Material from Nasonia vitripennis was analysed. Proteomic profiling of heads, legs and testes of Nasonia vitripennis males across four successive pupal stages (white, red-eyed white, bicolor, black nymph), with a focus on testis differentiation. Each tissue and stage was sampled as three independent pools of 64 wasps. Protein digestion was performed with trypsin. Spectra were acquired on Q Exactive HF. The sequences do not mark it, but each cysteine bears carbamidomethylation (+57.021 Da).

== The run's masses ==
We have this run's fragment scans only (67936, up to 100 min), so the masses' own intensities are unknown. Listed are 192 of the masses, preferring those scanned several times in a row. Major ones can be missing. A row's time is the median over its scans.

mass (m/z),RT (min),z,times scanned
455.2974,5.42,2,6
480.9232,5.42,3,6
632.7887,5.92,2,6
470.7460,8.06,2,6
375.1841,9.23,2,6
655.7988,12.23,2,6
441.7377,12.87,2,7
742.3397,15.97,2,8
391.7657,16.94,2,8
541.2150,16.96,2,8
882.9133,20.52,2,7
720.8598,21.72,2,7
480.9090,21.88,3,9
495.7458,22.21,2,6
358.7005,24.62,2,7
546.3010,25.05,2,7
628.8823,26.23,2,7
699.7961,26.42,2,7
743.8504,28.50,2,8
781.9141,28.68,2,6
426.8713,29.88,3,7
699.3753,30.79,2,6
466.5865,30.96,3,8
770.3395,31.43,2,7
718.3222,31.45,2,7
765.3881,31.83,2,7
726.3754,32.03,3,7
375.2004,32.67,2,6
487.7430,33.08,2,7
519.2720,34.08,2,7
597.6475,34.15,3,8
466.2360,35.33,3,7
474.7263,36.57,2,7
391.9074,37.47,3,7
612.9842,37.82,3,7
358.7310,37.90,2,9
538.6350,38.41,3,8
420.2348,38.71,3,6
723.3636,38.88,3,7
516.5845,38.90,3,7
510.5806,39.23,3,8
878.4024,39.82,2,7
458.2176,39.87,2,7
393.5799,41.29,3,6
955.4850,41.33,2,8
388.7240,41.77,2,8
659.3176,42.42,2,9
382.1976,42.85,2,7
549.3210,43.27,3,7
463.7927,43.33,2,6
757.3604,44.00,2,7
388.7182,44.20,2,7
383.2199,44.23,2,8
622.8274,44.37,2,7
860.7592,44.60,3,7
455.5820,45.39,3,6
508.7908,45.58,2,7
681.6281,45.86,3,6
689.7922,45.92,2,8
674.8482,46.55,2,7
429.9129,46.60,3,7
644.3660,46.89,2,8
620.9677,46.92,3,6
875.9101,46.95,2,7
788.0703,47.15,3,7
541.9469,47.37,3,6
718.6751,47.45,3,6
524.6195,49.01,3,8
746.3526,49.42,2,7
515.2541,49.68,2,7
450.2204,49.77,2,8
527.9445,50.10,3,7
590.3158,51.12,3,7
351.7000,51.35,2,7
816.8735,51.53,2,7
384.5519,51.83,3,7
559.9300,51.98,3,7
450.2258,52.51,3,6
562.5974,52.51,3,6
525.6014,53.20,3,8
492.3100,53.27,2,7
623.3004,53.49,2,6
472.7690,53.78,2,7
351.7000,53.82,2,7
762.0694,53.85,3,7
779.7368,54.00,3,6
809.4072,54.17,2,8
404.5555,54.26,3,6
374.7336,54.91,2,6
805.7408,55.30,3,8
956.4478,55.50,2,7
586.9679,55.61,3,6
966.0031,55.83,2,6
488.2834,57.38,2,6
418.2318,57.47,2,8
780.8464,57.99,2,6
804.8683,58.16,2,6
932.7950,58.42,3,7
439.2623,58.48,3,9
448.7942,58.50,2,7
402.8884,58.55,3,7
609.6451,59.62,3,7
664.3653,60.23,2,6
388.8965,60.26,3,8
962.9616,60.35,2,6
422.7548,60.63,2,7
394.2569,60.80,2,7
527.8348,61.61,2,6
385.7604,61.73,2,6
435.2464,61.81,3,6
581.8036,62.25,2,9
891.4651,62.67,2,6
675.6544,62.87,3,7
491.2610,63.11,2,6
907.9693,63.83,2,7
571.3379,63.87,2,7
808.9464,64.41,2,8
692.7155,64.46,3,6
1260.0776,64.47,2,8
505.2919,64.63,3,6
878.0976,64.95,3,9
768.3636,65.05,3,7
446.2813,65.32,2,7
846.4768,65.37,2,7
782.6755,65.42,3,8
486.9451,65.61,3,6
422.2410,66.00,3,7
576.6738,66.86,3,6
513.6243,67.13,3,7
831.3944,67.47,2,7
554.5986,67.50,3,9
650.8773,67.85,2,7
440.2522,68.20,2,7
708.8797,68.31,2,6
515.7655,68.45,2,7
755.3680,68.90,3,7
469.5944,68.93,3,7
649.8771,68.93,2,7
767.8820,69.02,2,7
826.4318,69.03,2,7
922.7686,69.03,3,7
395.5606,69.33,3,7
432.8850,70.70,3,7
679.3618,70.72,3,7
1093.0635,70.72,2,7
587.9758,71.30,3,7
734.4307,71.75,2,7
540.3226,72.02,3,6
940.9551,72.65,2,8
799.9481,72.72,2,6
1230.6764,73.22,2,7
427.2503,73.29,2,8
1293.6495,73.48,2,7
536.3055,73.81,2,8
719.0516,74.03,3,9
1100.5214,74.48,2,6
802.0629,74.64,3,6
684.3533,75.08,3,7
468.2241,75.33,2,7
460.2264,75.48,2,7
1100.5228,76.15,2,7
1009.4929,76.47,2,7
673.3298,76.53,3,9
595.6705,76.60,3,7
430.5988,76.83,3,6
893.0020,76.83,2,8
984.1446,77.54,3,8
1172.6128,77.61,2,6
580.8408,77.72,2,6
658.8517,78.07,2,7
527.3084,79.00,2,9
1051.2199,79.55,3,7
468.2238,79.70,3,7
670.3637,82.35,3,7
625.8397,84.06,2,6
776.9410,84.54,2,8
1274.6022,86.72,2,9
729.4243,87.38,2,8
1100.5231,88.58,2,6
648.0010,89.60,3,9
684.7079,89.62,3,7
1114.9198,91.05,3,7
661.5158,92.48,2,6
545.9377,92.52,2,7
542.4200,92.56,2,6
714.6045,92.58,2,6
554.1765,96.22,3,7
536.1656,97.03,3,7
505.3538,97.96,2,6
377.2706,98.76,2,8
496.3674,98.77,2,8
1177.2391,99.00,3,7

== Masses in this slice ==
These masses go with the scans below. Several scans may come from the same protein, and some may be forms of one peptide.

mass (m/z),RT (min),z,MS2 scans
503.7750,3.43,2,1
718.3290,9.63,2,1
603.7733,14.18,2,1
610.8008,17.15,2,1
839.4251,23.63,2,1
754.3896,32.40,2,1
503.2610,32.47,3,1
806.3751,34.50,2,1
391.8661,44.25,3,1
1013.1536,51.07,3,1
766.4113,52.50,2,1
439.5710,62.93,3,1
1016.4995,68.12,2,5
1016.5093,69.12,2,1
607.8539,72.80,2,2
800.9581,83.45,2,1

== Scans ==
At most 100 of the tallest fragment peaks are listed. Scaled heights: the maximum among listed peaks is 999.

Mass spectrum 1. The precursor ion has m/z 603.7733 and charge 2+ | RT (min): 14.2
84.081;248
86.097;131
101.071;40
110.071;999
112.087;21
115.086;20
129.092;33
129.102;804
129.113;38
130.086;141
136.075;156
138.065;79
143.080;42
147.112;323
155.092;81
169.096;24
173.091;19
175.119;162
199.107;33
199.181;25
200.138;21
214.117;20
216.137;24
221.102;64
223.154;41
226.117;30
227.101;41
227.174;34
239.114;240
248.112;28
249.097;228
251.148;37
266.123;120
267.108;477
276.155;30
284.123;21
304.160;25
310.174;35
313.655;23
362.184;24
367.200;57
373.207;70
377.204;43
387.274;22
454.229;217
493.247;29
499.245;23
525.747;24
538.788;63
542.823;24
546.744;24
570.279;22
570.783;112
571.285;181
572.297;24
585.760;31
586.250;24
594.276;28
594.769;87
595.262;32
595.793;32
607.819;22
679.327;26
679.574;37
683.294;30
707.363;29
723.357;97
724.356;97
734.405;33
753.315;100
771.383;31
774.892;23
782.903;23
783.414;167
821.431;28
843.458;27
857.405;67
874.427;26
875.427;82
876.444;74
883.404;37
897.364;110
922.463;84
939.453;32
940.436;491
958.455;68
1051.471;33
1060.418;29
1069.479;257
Suggested sequence: HEGSLNDSGYK (prob. 99%)
Protein: Still life (A0A7M7QZ34)
Explained peaks: K-17 immonium (84.081), L/I immonium (86.097), H immonium (110.071), y1-18 (129.102), y1-17 (130.086), Y immonium (136.075), y1 (147.112), a2 (239.114), b2-18 (249.097), b2 (267.108), y2 (310.174), y3 (367.200), y4 (454.229), precursor-18^2 (594.769), precursor-17^2 (595.262), y6 (683.294), b7 (753.315), y8 (883.404), b9 (897.364), y9 (940.436), y10-18 (1051.471), b10 (1060.418), y10 (1069.479)

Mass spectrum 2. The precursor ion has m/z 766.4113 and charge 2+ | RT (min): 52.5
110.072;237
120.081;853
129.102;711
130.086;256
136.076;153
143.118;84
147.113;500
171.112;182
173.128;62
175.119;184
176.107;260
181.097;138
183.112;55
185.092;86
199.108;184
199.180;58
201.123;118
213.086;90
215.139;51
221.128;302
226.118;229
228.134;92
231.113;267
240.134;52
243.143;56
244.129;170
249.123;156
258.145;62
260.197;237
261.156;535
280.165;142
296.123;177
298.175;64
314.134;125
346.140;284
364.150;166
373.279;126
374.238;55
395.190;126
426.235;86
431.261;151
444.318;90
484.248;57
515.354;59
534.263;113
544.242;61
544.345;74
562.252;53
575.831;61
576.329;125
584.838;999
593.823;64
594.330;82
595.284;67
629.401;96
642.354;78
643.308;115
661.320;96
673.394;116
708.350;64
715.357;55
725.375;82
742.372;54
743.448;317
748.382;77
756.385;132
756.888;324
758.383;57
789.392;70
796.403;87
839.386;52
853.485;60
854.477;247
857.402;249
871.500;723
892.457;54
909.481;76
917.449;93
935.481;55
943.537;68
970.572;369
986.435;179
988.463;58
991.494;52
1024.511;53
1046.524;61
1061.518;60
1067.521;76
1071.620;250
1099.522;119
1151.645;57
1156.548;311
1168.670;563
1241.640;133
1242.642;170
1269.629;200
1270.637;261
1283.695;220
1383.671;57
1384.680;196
Suggested sequence: VEDKSVAMQNGIIK (prob. 40%)
Protein: Still life (A0A7M7QZ34), if the peptide is right
Explained peaks: y1-18 (129.102), y1-17 (130.086), y1 (147.113), a2 (201.123), y2 (260.197), y3 (373.279), y5 (544.345)
Another precursor seems to contribute: EVDRLEDELGINK, charge 2, m/z 765.40; its peaks: y2 (261.156), y3 (374.238), y4 (431.261), b6 (742.372), b7 (857.402), b8 (986.435), b9 (1099.522), b10 (1156.548), b11 (1269.629), b12 (1383.671)

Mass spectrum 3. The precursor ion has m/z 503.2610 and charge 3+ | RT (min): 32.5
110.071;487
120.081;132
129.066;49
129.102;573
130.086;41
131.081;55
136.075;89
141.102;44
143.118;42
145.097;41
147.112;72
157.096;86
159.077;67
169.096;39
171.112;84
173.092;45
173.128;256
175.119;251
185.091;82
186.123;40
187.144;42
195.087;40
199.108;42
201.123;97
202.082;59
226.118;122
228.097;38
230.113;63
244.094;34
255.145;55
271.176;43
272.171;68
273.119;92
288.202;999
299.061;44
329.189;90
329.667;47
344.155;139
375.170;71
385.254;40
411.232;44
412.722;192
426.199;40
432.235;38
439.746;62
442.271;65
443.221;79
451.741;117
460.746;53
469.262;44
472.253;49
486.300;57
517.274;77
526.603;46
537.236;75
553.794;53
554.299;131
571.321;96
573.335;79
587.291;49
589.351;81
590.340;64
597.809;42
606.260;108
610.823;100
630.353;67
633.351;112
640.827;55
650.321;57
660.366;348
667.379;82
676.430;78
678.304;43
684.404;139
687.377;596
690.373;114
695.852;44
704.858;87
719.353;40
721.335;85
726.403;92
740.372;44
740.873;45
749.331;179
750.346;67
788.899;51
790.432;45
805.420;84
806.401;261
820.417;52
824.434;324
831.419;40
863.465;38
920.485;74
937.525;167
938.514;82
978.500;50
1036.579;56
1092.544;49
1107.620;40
Suggested sequence: YRPTCAVSSTLPR (prob. 90%)
Protein: Still life (A0A7M7QZ34)
Explained peaks: Y immonium (136.075), y1 (175.119), y2-17 (255.145), y2 (272.171), b6^2 (375.170), y3 (385.254), y4 (486.300), y5 (573.335), y6 (660.366), b5 (678.304), b6 (749.331)
Another precursor seems to contribute: KNSAAVLHGINDLR, charge 3, m/z 503.28; its peaks: y2 (288.202), b5 (472.253), y4 (517.274), b6 (571.321), y5 (630.353), b7 (684.404), y6 (687.377), y7 (824.434), y8 (937.525), y10 (1107.620)

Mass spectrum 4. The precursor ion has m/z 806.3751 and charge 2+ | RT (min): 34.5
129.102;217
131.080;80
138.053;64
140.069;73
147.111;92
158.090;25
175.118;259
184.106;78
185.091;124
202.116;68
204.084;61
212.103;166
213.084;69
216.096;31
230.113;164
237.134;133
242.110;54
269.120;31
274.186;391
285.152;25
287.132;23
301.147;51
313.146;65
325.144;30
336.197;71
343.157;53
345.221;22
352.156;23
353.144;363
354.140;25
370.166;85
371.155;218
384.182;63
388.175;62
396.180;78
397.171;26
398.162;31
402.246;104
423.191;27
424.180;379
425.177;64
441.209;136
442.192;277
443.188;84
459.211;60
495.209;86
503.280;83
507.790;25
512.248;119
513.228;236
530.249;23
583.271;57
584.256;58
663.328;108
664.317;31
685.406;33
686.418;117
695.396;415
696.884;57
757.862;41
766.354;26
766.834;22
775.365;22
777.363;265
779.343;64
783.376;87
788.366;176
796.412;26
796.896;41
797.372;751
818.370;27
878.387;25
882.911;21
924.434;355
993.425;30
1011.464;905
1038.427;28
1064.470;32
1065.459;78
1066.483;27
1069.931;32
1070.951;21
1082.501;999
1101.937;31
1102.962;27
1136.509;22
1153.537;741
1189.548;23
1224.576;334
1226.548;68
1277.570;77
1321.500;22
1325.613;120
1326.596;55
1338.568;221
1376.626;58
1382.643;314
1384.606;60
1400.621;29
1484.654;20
Suggested sequence: QTGTAAASFNCTGAVR (prob. 90%)
Protein: Still life (A0A7M7QZ34)
Explained peaks: y1-17 (158.090), y1 (175.118), a2 (202.116), b2-18 (212.103), b2-17 (213.084), b2 (230.113), b3-18 (269.120), y2 (274.186), b3 (287.132), GTAA internal (301.147), y3 (345.221), b4-18 (370.166), b4-17 (371.155), b4 (388.175), y4 (402.246), b5-18 (441.209), b5-17 (442.192), b6-18 (512.248), b6-17 (513.228), b6 (530.249), y6 (663.328), y7 (777.363), precursor-18^2 (797.372), b9-17 (818.370), y8 (924.434), y9 (1011.464), y10 (1082.501), y11-17 (1136.509), y11 (1153.537), y12 (1224.576), y13 (1325.613), b14 (1338.568), y14 (1382.643)

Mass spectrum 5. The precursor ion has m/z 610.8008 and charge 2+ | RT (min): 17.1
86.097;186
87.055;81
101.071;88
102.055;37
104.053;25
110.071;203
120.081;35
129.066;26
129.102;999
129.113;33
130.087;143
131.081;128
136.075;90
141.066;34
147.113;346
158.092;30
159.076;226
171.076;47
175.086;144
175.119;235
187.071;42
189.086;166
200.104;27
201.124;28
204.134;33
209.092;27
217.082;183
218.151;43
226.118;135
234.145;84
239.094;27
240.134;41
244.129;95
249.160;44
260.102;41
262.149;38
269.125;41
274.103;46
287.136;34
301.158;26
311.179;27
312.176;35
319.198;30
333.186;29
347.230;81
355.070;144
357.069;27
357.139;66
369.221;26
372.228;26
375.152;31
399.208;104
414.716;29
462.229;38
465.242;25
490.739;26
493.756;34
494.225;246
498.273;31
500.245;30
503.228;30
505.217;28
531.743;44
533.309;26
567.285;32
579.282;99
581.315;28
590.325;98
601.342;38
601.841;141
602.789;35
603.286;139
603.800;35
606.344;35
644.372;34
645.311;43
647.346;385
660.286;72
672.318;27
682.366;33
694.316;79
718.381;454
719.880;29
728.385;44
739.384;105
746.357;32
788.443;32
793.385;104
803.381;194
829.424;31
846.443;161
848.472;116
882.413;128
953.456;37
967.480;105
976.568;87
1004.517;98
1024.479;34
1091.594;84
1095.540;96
Suggested sequence: SEGTQAGGSLASR (prob. 90%)
Protein: Still life (A0A7M7QZ34)
Explained peaks: L/I immonium (86.097), Q immonium (101.071), E immonium (102.055), R immonium (129.113), y1-17 (158.092), y1 (175.119), a2 (189.086), b2 (217.082), y2 (262.149), GTQ-18 internal (269.125), b3 (274.103), GTQ internal (287.136), y3 (333.186), b4-18 (357.139), b4 (375.152), y9-18^2 (414.716), y10-18^2 (465.242), y11-18^2 (493.756), y5 (533.309), y12^2 (567.285), y6 (590.325), y7 (647.346), y8 (718.381), y9-17 (829.424), y9 (846.443), y11 (1004.517)
Another precursor seems to contribute: KDKELSSLTAK, charge 2, m/z 610.35; its peaks: y1 (147.113), y2 (218.151), b2 (244.129), y3 (319.198), y6 (606.344), y8 (848.472), y9 (976.568), y10 (1091.594)

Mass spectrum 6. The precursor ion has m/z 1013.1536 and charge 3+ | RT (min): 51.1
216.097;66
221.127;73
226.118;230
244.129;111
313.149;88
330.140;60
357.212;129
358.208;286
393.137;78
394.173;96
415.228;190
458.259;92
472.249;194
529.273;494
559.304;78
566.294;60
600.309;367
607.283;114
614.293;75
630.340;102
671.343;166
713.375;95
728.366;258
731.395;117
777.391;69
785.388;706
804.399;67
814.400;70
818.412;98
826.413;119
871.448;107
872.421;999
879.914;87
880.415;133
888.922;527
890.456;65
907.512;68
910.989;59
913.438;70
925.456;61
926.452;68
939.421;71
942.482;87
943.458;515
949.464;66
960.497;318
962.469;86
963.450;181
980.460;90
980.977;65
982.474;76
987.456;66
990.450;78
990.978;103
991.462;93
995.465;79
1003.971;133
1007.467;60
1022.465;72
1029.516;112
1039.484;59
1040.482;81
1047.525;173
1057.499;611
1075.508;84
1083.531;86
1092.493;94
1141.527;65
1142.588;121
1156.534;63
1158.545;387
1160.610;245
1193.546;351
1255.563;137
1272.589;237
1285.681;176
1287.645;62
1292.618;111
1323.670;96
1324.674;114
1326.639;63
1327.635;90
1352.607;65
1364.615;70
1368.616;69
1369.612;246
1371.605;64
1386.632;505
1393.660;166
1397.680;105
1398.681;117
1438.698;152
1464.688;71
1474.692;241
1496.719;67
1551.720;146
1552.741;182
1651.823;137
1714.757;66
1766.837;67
Suggested sequence: DKITTATSAASLYDNVNNTNASGGAAGGGPGGK (prob. 99%)
Protein: Still life (A0A7M7QZ34)
Explained peaks: NT internal (216.097), b2-18 (226.118), b2 (244.129), NNT internal (330.140), b3 (357.212), y4 (358.208), YDN internal (393.137), y5 (415.228), b4 (458.259), y6 (472.249), y7 (529.273), b5 (559.304), y8 (600.309), b6 (630.340), y9 (671.343), b7-18 (713.375), y10 (728.366), b7 (731.395), y11 (785.388), b8 (818.412), b16^2 (826.413), b9-18 (871.448), y12 (872.421), y13-18 (925.456), y13-18 M+1 (926.452), y21^2 (939.421), b10-18 (942.482), y13 (943.458), b10 (960.497), b19-17^2 (982.474), y22-17^2 (987.456), b19^2 (990.978), precursor-17^3 (1007.467), b11-18 (1029.516), y23^2 (1039.484), y14-17 (1040.482), b11 (1047.525), y14 (1057.499), y15-17 (1141.527), b12-18 (1142.588), y15 (1158.545), b12 (1160.610), y16-17 (1255.563), y16 (1272.589), b13 (1323.670), b13 M+1 (1324.674), y17-18 (1368.616), y17-17 (1369.612), y17 (1386.632), y31^2 (1397.680), b14 (1438.698), b15 (1552.741), b16 (1651.823), y20 (1714.757)
Another precursor seems to contribute: TFPQSATVTEGEAVNVSCK, charge 2, m/z 1012.98; its peaks: y3 (394.173), y5 (607.283), y7 (777.391), y9 (963.450), y10 (1092.493), y11 (1193.546), y12 (1292.618), y13 (1393.660), y14 (1464.688), y15 (1551.720)

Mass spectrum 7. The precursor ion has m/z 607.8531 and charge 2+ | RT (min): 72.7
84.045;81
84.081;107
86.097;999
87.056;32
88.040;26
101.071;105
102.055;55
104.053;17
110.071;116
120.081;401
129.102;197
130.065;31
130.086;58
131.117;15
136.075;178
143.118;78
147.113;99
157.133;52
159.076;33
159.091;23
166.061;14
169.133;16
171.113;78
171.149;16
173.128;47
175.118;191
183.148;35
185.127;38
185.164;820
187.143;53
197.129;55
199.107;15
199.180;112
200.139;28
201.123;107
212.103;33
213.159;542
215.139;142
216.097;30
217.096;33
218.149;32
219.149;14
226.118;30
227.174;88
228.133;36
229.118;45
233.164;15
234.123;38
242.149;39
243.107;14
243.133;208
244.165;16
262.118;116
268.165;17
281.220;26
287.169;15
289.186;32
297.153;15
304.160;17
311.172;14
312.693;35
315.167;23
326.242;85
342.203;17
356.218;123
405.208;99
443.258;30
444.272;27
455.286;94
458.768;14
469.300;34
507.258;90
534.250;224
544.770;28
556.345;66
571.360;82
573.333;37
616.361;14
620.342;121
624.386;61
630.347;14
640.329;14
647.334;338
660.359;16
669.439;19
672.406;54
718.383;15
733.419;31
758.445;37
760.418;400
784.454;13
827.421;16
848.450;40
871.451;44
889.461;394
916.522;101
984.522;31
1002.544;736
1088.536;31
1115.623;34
Suggested sequence: VILELIETER (prob. 99%)
Protein: Still life (A0A7M7QZ34)
Explained peaks: E-18 immonium (84.045), L/I immonium (86.097), E immonium (102.055), y1 (175.118), a2 (185.164), IL-28 internal (199.180), b2 (213.159), LE-28 internal (215.139), IL internal (227.174), LE internal (243.133), y2 (304.160), y5-18^2 (315.167), b3 (326.242), ILE internal (356.218), y3 (405.208), b4 (455.286), ILEL internal (469.300), y4 (534.250), y5 (647.334), y6 (760.418), y7-18 (871.451), y7 (889.461), y8 (1002.544), y9 (1115.623)

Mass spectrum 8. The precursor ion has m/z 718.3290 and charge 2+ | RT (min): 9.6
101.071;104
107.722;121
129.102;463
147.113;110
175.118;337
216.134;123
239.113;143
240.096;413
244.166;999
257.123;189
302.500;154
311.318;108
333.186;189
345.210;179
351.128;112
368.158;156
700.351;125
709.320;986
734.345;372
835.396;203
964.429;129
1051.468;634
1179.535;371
Suggested sequence: QQQSETCQTTPK (prob. 99%)
Protein: Still life (A0A7M7QZ34)
Explained peaks: a1 (101.071), y1-18 (129.102), y1 (147.113), b2-18 (239.113), b2-17 (240.096), y2 (244.166), b2 (257.123), y3 (345.210), b3-17 (368.158), precursor-18^2 (709.320), y6 (734.345), y7 (835.396), y8 (964.429), y9 (1051.468), y10 (1179.535)

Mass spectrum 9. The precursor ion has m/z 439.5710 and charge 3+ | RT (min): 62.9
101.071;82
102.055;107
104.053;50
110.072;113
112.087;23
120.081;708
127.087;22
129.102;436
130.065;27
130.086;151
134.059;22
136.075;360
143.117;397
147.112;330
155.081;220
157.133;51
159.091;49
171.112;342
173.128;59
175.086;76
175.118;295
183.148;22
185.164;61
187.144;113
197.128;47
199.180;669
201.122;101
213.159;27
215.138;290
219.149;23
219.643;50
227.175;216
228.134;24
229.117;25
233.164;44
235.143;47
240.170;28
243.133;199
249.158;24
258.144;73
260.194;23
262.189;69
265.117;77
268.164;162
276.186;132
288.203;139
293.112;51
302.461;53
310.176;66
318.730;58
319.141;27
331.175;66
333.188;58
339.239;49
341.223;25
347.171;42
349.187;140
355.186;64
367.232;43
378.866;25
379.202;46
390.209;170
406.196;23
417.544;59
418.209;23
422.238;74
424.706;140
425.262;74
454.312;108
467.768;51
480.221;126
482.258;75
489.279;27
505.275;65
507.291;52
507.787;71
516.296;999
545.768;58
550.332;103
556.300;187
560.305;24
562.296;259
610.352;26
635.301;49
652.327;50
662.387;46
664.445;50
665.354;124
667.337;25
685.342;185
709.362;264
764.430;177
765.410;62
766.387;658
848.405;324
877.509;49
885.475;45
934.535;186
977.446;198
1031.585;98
Suggested sequence: LLLEYEMHLR (prob. 99%)
Protein: Still life (A0A7M7QZ34)
Explained peaks: E immonium (102.055), M immonium (104.053), H immonium (110.072), R-17 immonium (112.087), Y immonium (136.075), y1 (175.118), a2 (199.180), b2 (227.175), y2 (288.203), LEY internal (406.196), y6^2 (424.706), y3 (425.262), y7-18^2 (480.221), y8^2 (545.768), y4 (556.300), y5-18 (667.337), y5 (685.342), y6 (848.405), y7 (977.446)
Another precursor seems to contribute: IGIPGLVDKFQK, charge 3, m/z 438.93; its peaks: y1 (147.112), b2 (171.112), y3 (422.238), y4 (550.332), y6 (764.430), y7 (877.509), y8 (934.535), y9 (1031.585)

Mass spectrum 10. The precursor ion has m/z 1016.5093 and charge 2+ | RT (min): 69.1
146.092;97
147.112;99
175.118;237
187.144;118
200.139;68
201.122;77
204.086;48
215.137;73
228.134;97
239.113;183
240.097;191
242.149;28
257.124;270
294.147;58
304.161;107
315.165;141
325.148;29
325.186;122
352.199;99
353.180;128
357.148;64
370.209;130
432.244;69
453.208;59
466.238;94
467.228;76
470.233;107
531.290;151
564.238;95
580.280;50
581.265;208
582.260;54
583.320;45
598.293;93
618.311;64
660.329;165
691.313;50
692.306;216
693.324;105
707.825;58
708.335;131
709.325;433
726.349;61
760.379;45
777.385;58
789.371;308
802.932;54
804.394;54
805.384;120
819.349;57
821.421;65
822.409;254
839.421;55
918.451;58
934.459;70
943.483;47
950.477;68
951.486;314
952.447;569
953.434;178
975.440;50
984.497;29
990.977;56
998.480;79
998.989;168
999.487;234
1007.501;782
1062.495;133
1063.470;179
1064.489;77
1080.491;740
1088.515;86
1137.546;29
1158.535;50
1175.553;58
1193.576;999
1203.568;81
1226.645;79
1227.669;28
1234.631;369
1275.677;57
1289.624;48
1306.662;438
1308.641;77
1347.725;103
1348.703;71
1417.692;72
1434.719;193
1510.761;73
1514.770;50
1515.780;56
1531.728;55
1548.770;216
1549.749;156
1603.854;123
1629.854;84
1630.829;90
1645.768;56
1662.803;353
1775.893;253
Suggested sequence: QQINNQIIQYEENLER (prob. 99%)
Protein: Still life (A0A7M7QZ34)
Explained peaks: y1 (175.118), IN-28 internal (200.139), IN internal (228.134), b2-18 (239.113), b2-17 (240.097), QI internal (242.149), b2 (257.124), y2 (304.161), b3-18 (352.199), b3-17 (353.180), NNQ internal (357.148), b3 (370.209), b4-18 (466.238), b4-17 (467.228), QINN internal (470.233), y4 (531.290), b5-18 (580.280), b5-17 (581.265), b5 (598.293), y5 (660.329), b6-18 (708.335), b6-17 (709.325), b6 (726.349), y6 (789.371), b7-18 (821.421), b7-17 (822.409), precursor-18^2 (1007.501), y8-17 (1063.470), y8 (1080.491), y9 (1193.576), y10-17 (1289.624), y10 (1306.662), y11-17 (1417.692), y11 (1434.719), y12-17 (1531.728), y12 (1548.770), y13-17 (1645.768), y13 (1662.803), y14 (1775.893)

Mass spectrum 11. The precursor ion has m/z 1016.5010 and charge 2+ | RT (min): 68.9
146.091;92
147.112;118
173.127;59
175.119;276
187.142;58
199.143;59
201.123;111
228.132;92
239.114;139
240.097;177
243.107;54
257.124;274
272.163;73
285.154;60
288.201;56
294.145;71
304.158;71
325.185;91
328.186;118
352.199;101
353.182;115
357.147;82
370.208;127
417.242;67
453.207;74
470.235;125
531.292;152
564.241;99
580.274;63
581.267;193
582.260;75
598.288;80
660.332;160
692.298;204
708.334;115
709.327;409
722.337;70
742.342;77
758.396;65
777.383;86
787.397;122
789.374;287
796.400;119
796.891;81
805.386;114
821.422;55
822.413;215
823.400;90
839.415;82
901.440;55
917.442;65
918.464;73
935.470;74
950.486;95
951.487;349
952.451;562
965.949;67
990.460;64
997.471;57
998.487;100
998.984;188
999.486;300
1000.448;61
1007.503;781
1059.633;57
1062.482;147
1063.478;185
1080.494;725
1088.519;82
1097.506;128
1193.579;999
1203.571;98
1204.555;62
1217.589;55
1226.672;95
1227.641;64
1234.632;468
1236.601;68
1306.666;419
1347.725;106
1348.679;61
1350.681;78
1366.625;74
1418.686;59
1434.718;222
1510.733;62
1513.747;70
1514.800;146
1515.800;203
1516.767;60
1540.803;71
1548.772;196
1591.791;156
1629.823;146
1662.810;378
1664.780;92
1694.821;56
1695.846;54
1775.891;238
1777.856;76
Same precursor as scan 10 and at about the same time. Recurring here: that scan's y6, y8, y9, y10, y11, y12, y13 and y14.
Suggested sequence: QQINNQIIQYEENLER (prob. 90%)
Protein: Still life (A0A7M7QZ34)
Explained peaks: y1 (175.119), IN internal (228.132), b2-18 (239.114), b2-17 (240.097), NQ internal (243.107), b2 (257.124), y2 (304.158), b3-18 (352.199), b3-17 (353.182), b3 (370.208), y3 (417.242), QINN internal (470.235), y4 (531.292), b5-17 (581.267), b5 (598.288), y5 (660.332), b6-18 (708.334), b6-17 (709.327), y6 (789.374), b7-18 (821.422), b7-17 (822.413), y13-17^2 (823.400), precursor-18^2 (1007.503), y8-18 (1062.482), y8-17 (1063.478), y8 (1080.494), y9 (1193.579), y10 (1306.666), y11 (1434.718), y12 (1548.772), y13 (1662.810), y14 (1775.891)

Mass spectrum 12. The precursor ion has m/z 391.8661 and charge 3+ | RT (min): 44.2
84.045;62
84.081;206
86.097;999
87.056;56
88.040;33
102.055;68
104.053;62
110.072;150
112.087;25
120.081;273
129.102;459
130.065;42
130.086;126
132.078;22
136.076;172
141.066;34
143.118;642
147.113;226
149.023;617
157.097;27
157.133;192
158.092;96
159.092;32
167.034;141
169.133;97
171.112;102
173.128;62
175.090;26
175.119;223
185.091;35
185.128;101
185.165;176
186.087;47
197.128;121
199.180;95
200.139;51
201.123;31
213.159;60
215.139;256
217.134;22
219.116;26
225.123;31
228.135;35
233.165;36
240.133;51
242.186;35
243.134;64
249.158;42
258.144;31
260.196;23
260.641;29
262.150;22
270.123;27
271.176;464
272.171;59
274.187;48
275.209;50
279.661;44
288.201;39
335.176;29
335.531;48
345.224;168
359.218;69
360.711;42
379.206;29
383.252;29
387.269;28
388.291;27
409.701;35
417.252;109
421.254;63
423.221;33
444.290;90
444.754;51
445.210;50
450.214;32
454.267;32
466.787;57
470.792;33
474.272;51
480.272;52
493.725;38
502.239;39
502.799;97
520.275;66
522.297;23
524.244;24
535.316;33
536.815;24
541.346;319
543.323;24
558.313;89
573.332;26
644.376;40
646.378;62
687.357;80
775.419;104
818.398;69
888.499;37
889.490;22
Suggested sequence: GLNAMEHFVR (prob. 99%)
Protein: Still life (A0A7M7QZ34)
Explained peaks: E-18 immonium (84.045), L/I immonium (86.097), N immonium (87.056), E immonium (102.055), M immonium (104.053), H immonium (110.072), R-17 immonium (112.087), F immonium (120.081), a2 (143.118), y1-17 (158.092), b2 (171.112), y1 (175.119), y2 (274.187), y4^2 (279.661), y5-18^2 (335.176), y6^2 (409.701), y3 (421.254), y8-17^2 (493.725), y8^2 (502.239), y4 (558.313), y5 (687.357), y6 (818.398)
Another precursor seems to contribute: VLALEEELKK, charge 3, m/z 391.24; its peaks: y1 (147.113), b2 (213.159), y2 (275.209), y3 (388.291), y5 (646.378), y6 (775.419), y7 (888.499)

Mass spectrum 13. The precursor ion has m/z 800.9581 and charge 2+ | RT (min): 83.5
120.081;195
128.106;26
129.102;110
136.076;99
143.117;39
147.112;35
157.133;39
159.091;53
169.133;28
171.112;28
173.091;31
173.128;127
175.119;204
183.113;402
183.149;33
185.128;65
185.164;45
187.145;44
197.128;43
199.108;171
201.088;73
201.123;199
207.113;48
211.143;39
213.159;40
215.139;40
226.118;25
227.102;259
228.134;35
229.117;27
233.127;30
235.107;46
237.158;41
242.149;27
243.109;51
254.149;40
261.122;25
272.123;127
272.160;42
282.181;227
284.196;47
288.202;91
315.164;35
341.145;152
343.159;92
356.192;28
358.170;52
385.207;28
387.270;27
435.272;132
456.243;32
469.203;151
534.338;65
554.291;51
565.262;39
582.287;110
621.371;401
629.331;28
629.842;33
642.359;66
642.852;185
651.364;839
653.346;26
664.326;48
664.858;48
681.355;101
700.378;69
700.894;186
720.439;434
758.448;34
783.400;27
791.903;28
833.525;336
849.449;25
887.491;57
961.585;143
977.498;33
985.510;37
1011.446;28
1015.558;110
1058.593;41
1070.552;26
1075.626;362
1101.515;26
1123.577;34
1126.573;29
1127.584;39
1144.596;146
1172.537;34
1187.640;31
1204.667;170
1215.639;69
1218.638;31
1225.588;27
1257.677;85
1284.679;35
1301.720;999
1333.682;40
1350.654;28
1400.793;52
Suggested sequence: VTVPENQLVSVFLR (prob. 99%)
Protein: Still life (A0A7M7QZ34)
Explained peaks: F immonium (120.081), VP-28 internal (169.133), a2 (173.128), y1 (175.119), b2-18 (183.113), LV-28 internal (185.164), VP internal (197.128), PE-28 internal (199.108), b2 (201.123), LV internal (213.159), PE internal (227.102), QL internal (242.149), NQ internal (243.109), b3-18 (282.181), y2 (288.202), PEN internal (341.145), NQL internal (356.192), y3 (435.272), PENQ internal (469.203), y4 (534.338), PENQL internal (582.287), y5 (621.371), y11-18^2 (642.359), y11-17^2 (642.852), y11^2 (651.364), PENQLV internal (681.355), y12^2 (700.894), y6 (720.439), y7 (833.525), y8 (961.585), y9-17 (1058.593), y9 (1075.626), y10-17 (1187.640), y10 (1204.667), y11 (1301.720), y12 (1400.793)

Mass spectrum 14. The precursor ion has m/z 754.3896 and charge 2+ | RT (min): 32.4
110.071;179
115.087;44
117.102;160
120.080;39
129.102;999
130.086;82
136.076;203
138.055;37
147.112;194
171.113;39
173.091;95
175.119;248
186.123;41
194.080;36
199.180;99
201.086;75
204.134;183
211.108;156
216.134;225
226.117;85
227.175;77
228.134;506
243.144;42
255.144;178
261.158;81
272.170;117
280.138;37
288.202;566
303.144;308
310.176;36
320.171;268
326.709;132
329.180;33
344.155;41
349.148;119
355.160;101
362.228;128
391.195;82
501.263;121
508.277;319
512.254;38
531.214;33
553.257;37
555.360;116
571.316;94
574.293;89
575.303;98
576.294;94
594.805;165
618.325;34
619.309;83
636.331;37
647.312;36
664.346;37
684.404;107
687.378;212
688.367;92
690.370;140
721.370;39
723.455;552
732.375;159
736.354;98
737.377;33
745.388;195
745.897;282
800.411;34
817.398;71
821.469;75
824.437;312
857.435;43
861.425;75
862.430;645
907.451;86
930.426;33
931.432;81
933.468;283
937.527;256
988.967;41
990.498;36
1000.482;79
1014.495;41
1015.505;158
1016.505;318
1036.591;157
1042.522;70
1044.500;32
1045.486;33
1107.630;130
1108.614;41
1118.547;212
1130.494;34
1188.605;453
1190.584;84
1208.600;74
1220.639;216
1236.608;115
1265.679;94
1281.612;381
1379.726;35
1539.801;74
Suggested sequence: YRPTCAVSSTLPR (prob. 90%)
Protein: Still life (A0A7M7QZ34)
Explained peaks: Y immonium (136.076), y1 (175.119), y2-17 (255.144), y2 (272.170), b2-17 (303.144), b2 (320.171), b10-18^2 (553.257), y11^2 (594.805), y12-17^2 (664.346), precursor-18^2 (745.388), y9 (990.498), y11 (1188.605), a11 (1208.600), b11 (1236.608)
Another precursor seems to contribute: KNSAAVLHGINDLR, charge 2, m/z 754.42; its peaks: b2 (243.144), y2 (288.202), b6 (571.316), b7 (684.404), y6 (687.378), y7 (824.437), y9 (1036.591), y10 (1107.630), b12 (1220.639)

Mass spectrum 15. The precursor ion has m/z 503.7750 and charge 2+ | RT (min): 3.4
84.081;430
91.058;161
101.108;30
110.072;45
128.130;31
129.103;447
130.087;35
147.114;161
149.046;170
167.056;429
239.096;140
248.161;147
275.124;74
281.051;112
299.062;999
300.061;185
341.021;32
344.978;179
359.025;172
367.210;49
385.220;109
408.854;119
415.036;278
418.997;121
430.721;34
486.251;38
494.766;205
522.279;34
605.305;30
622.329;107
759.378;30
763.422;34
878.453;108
Suggested sequence: KDQLHHTK (prob. 99%)
Protein: Still life (A0A7M7QZ34)
Explained peaks: K-17 immonium (84.081), a1 (101.108), H immonium (110.072), y1-18 (129.103), y1-17 (130.087), y1 (147.114), y2 (248.161), y3-18 (367.210), y3 (385.220), b7^2 (430.721), precursor-18^2 (494.766), y4 (522.279), b5-17 (605.305), b5 (622.329), b6 (759.378), y6 (763.422), y7 (878.453)

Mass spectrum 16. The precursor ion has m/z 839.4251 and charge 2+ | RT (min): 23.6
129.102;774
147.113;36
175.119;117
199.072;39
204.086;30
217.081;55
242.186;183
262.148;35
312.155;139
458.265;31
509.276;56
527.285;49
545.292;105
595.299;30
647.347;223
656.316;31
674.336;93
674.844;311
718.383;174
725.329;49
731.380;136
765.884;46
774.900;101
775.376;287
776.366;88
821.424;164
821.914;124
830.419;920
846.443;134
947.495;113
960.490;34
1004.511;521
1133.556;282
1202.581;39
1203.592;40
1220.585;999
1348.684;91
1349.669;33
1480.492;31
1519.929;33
Relative to scan 5, this peptide measures about 457.25 Da heavier. Recurring here: that scan's y1, y2, y7, y8, y9 and y11. Shifted by that mass: scan 5's b2 to 674.336 (b6 here).
Suggested sequence: ESLKSEGTQAGGSLASR (prob. 99%)
Protein: Still life (A0A7M7QZ34)
Explained peaks: y1 (175.119), b2-18 (199.072), b2 (217.081), LK internal (242.186), y2 (262.148), b3-18 (312.155), b4 (458.265), b5-18 (527.285), b5 (545.292), y7 (647.347), b6 (674.336), y14^2 (674.844), y8 (718.383), y15^2 (731.380), y16^2 (774.900), precursor-18^2 (830.419), y9 (846.443), y10 (947.495), y11 (1004.511), y12 (1133.556), y13-18 (1202.581), y13-18 M+1 (1203.592), y13 (1220.585), y14 (1348.684)

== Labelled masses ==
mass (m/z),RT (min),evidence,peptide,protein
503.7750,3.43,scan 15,KDQLHHTK,Still life (A0A7M7QZ34)
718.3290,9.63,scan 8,QQQSETCQTTPK,Still life (A0A7M7QZ34)
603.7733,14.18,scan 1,HEGSLNDSGYK,Still life (A0A7M7QZ34)
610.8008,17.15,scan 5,SEGTQAGGSLASR,Still life (A0A7M7QZ34)
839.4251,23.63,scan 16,ESLKSEGTQAGGSLASR,Still life (A0A7M7QZ34)
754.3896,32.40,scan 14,YRPTCAVSSTLPR,Still life (A0A7M7QZ34)
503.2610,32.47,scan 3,YRPTCAVSSTLPR,Still life (A0A7M7QZ34)
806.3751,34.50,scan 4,QTGTAAASFNCTGAVR,Still life (A0A7M7QZ34)
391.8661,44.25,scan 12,GLNAMEHFVR,Still life (A0A7M7QZ34)
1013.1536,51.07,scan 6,DKITTATSAASLYDNVNNTNASGGAAGGGPGGK,Still life (A0A7M7QZ34)
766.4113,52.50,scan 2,VEDKSVAMQNGIIK (only a guess),"Still life (A0A7M7QZ34), if the peptide is right"
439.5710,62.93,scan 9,LLLEYEMHLR,Still life (A0A7M7QZ34)
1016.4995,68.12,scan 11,QQINNQIIQYEENLER,Still life (A0A7M7QZ34)
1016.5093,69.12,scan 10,QQINNQIIQYEENLER,Still life (A0A7M7QZ34)
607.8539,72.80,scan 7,VILELIETER,Still life (A0A7M7QZ34)
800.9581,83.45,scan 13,VTVPENQLVSVFLR,Still life (A0A7M7QZ34)

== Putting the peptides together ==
- Scans 1, 3, 4, 5, 6, 7, 8, 9, 10, 11, 12, 13, 14, 15 and 16: 13 peptides of Still life (A0A7M7QZ34). These scans cover residues 222-234, 248-280, 294-305, 353-369, 374-381, 613-622, 782-792, 876-891, 1058-1073, 1176-1189, 1206-1215 and 1469-1478 of its 2086 residues. Scan 2 may belong here too.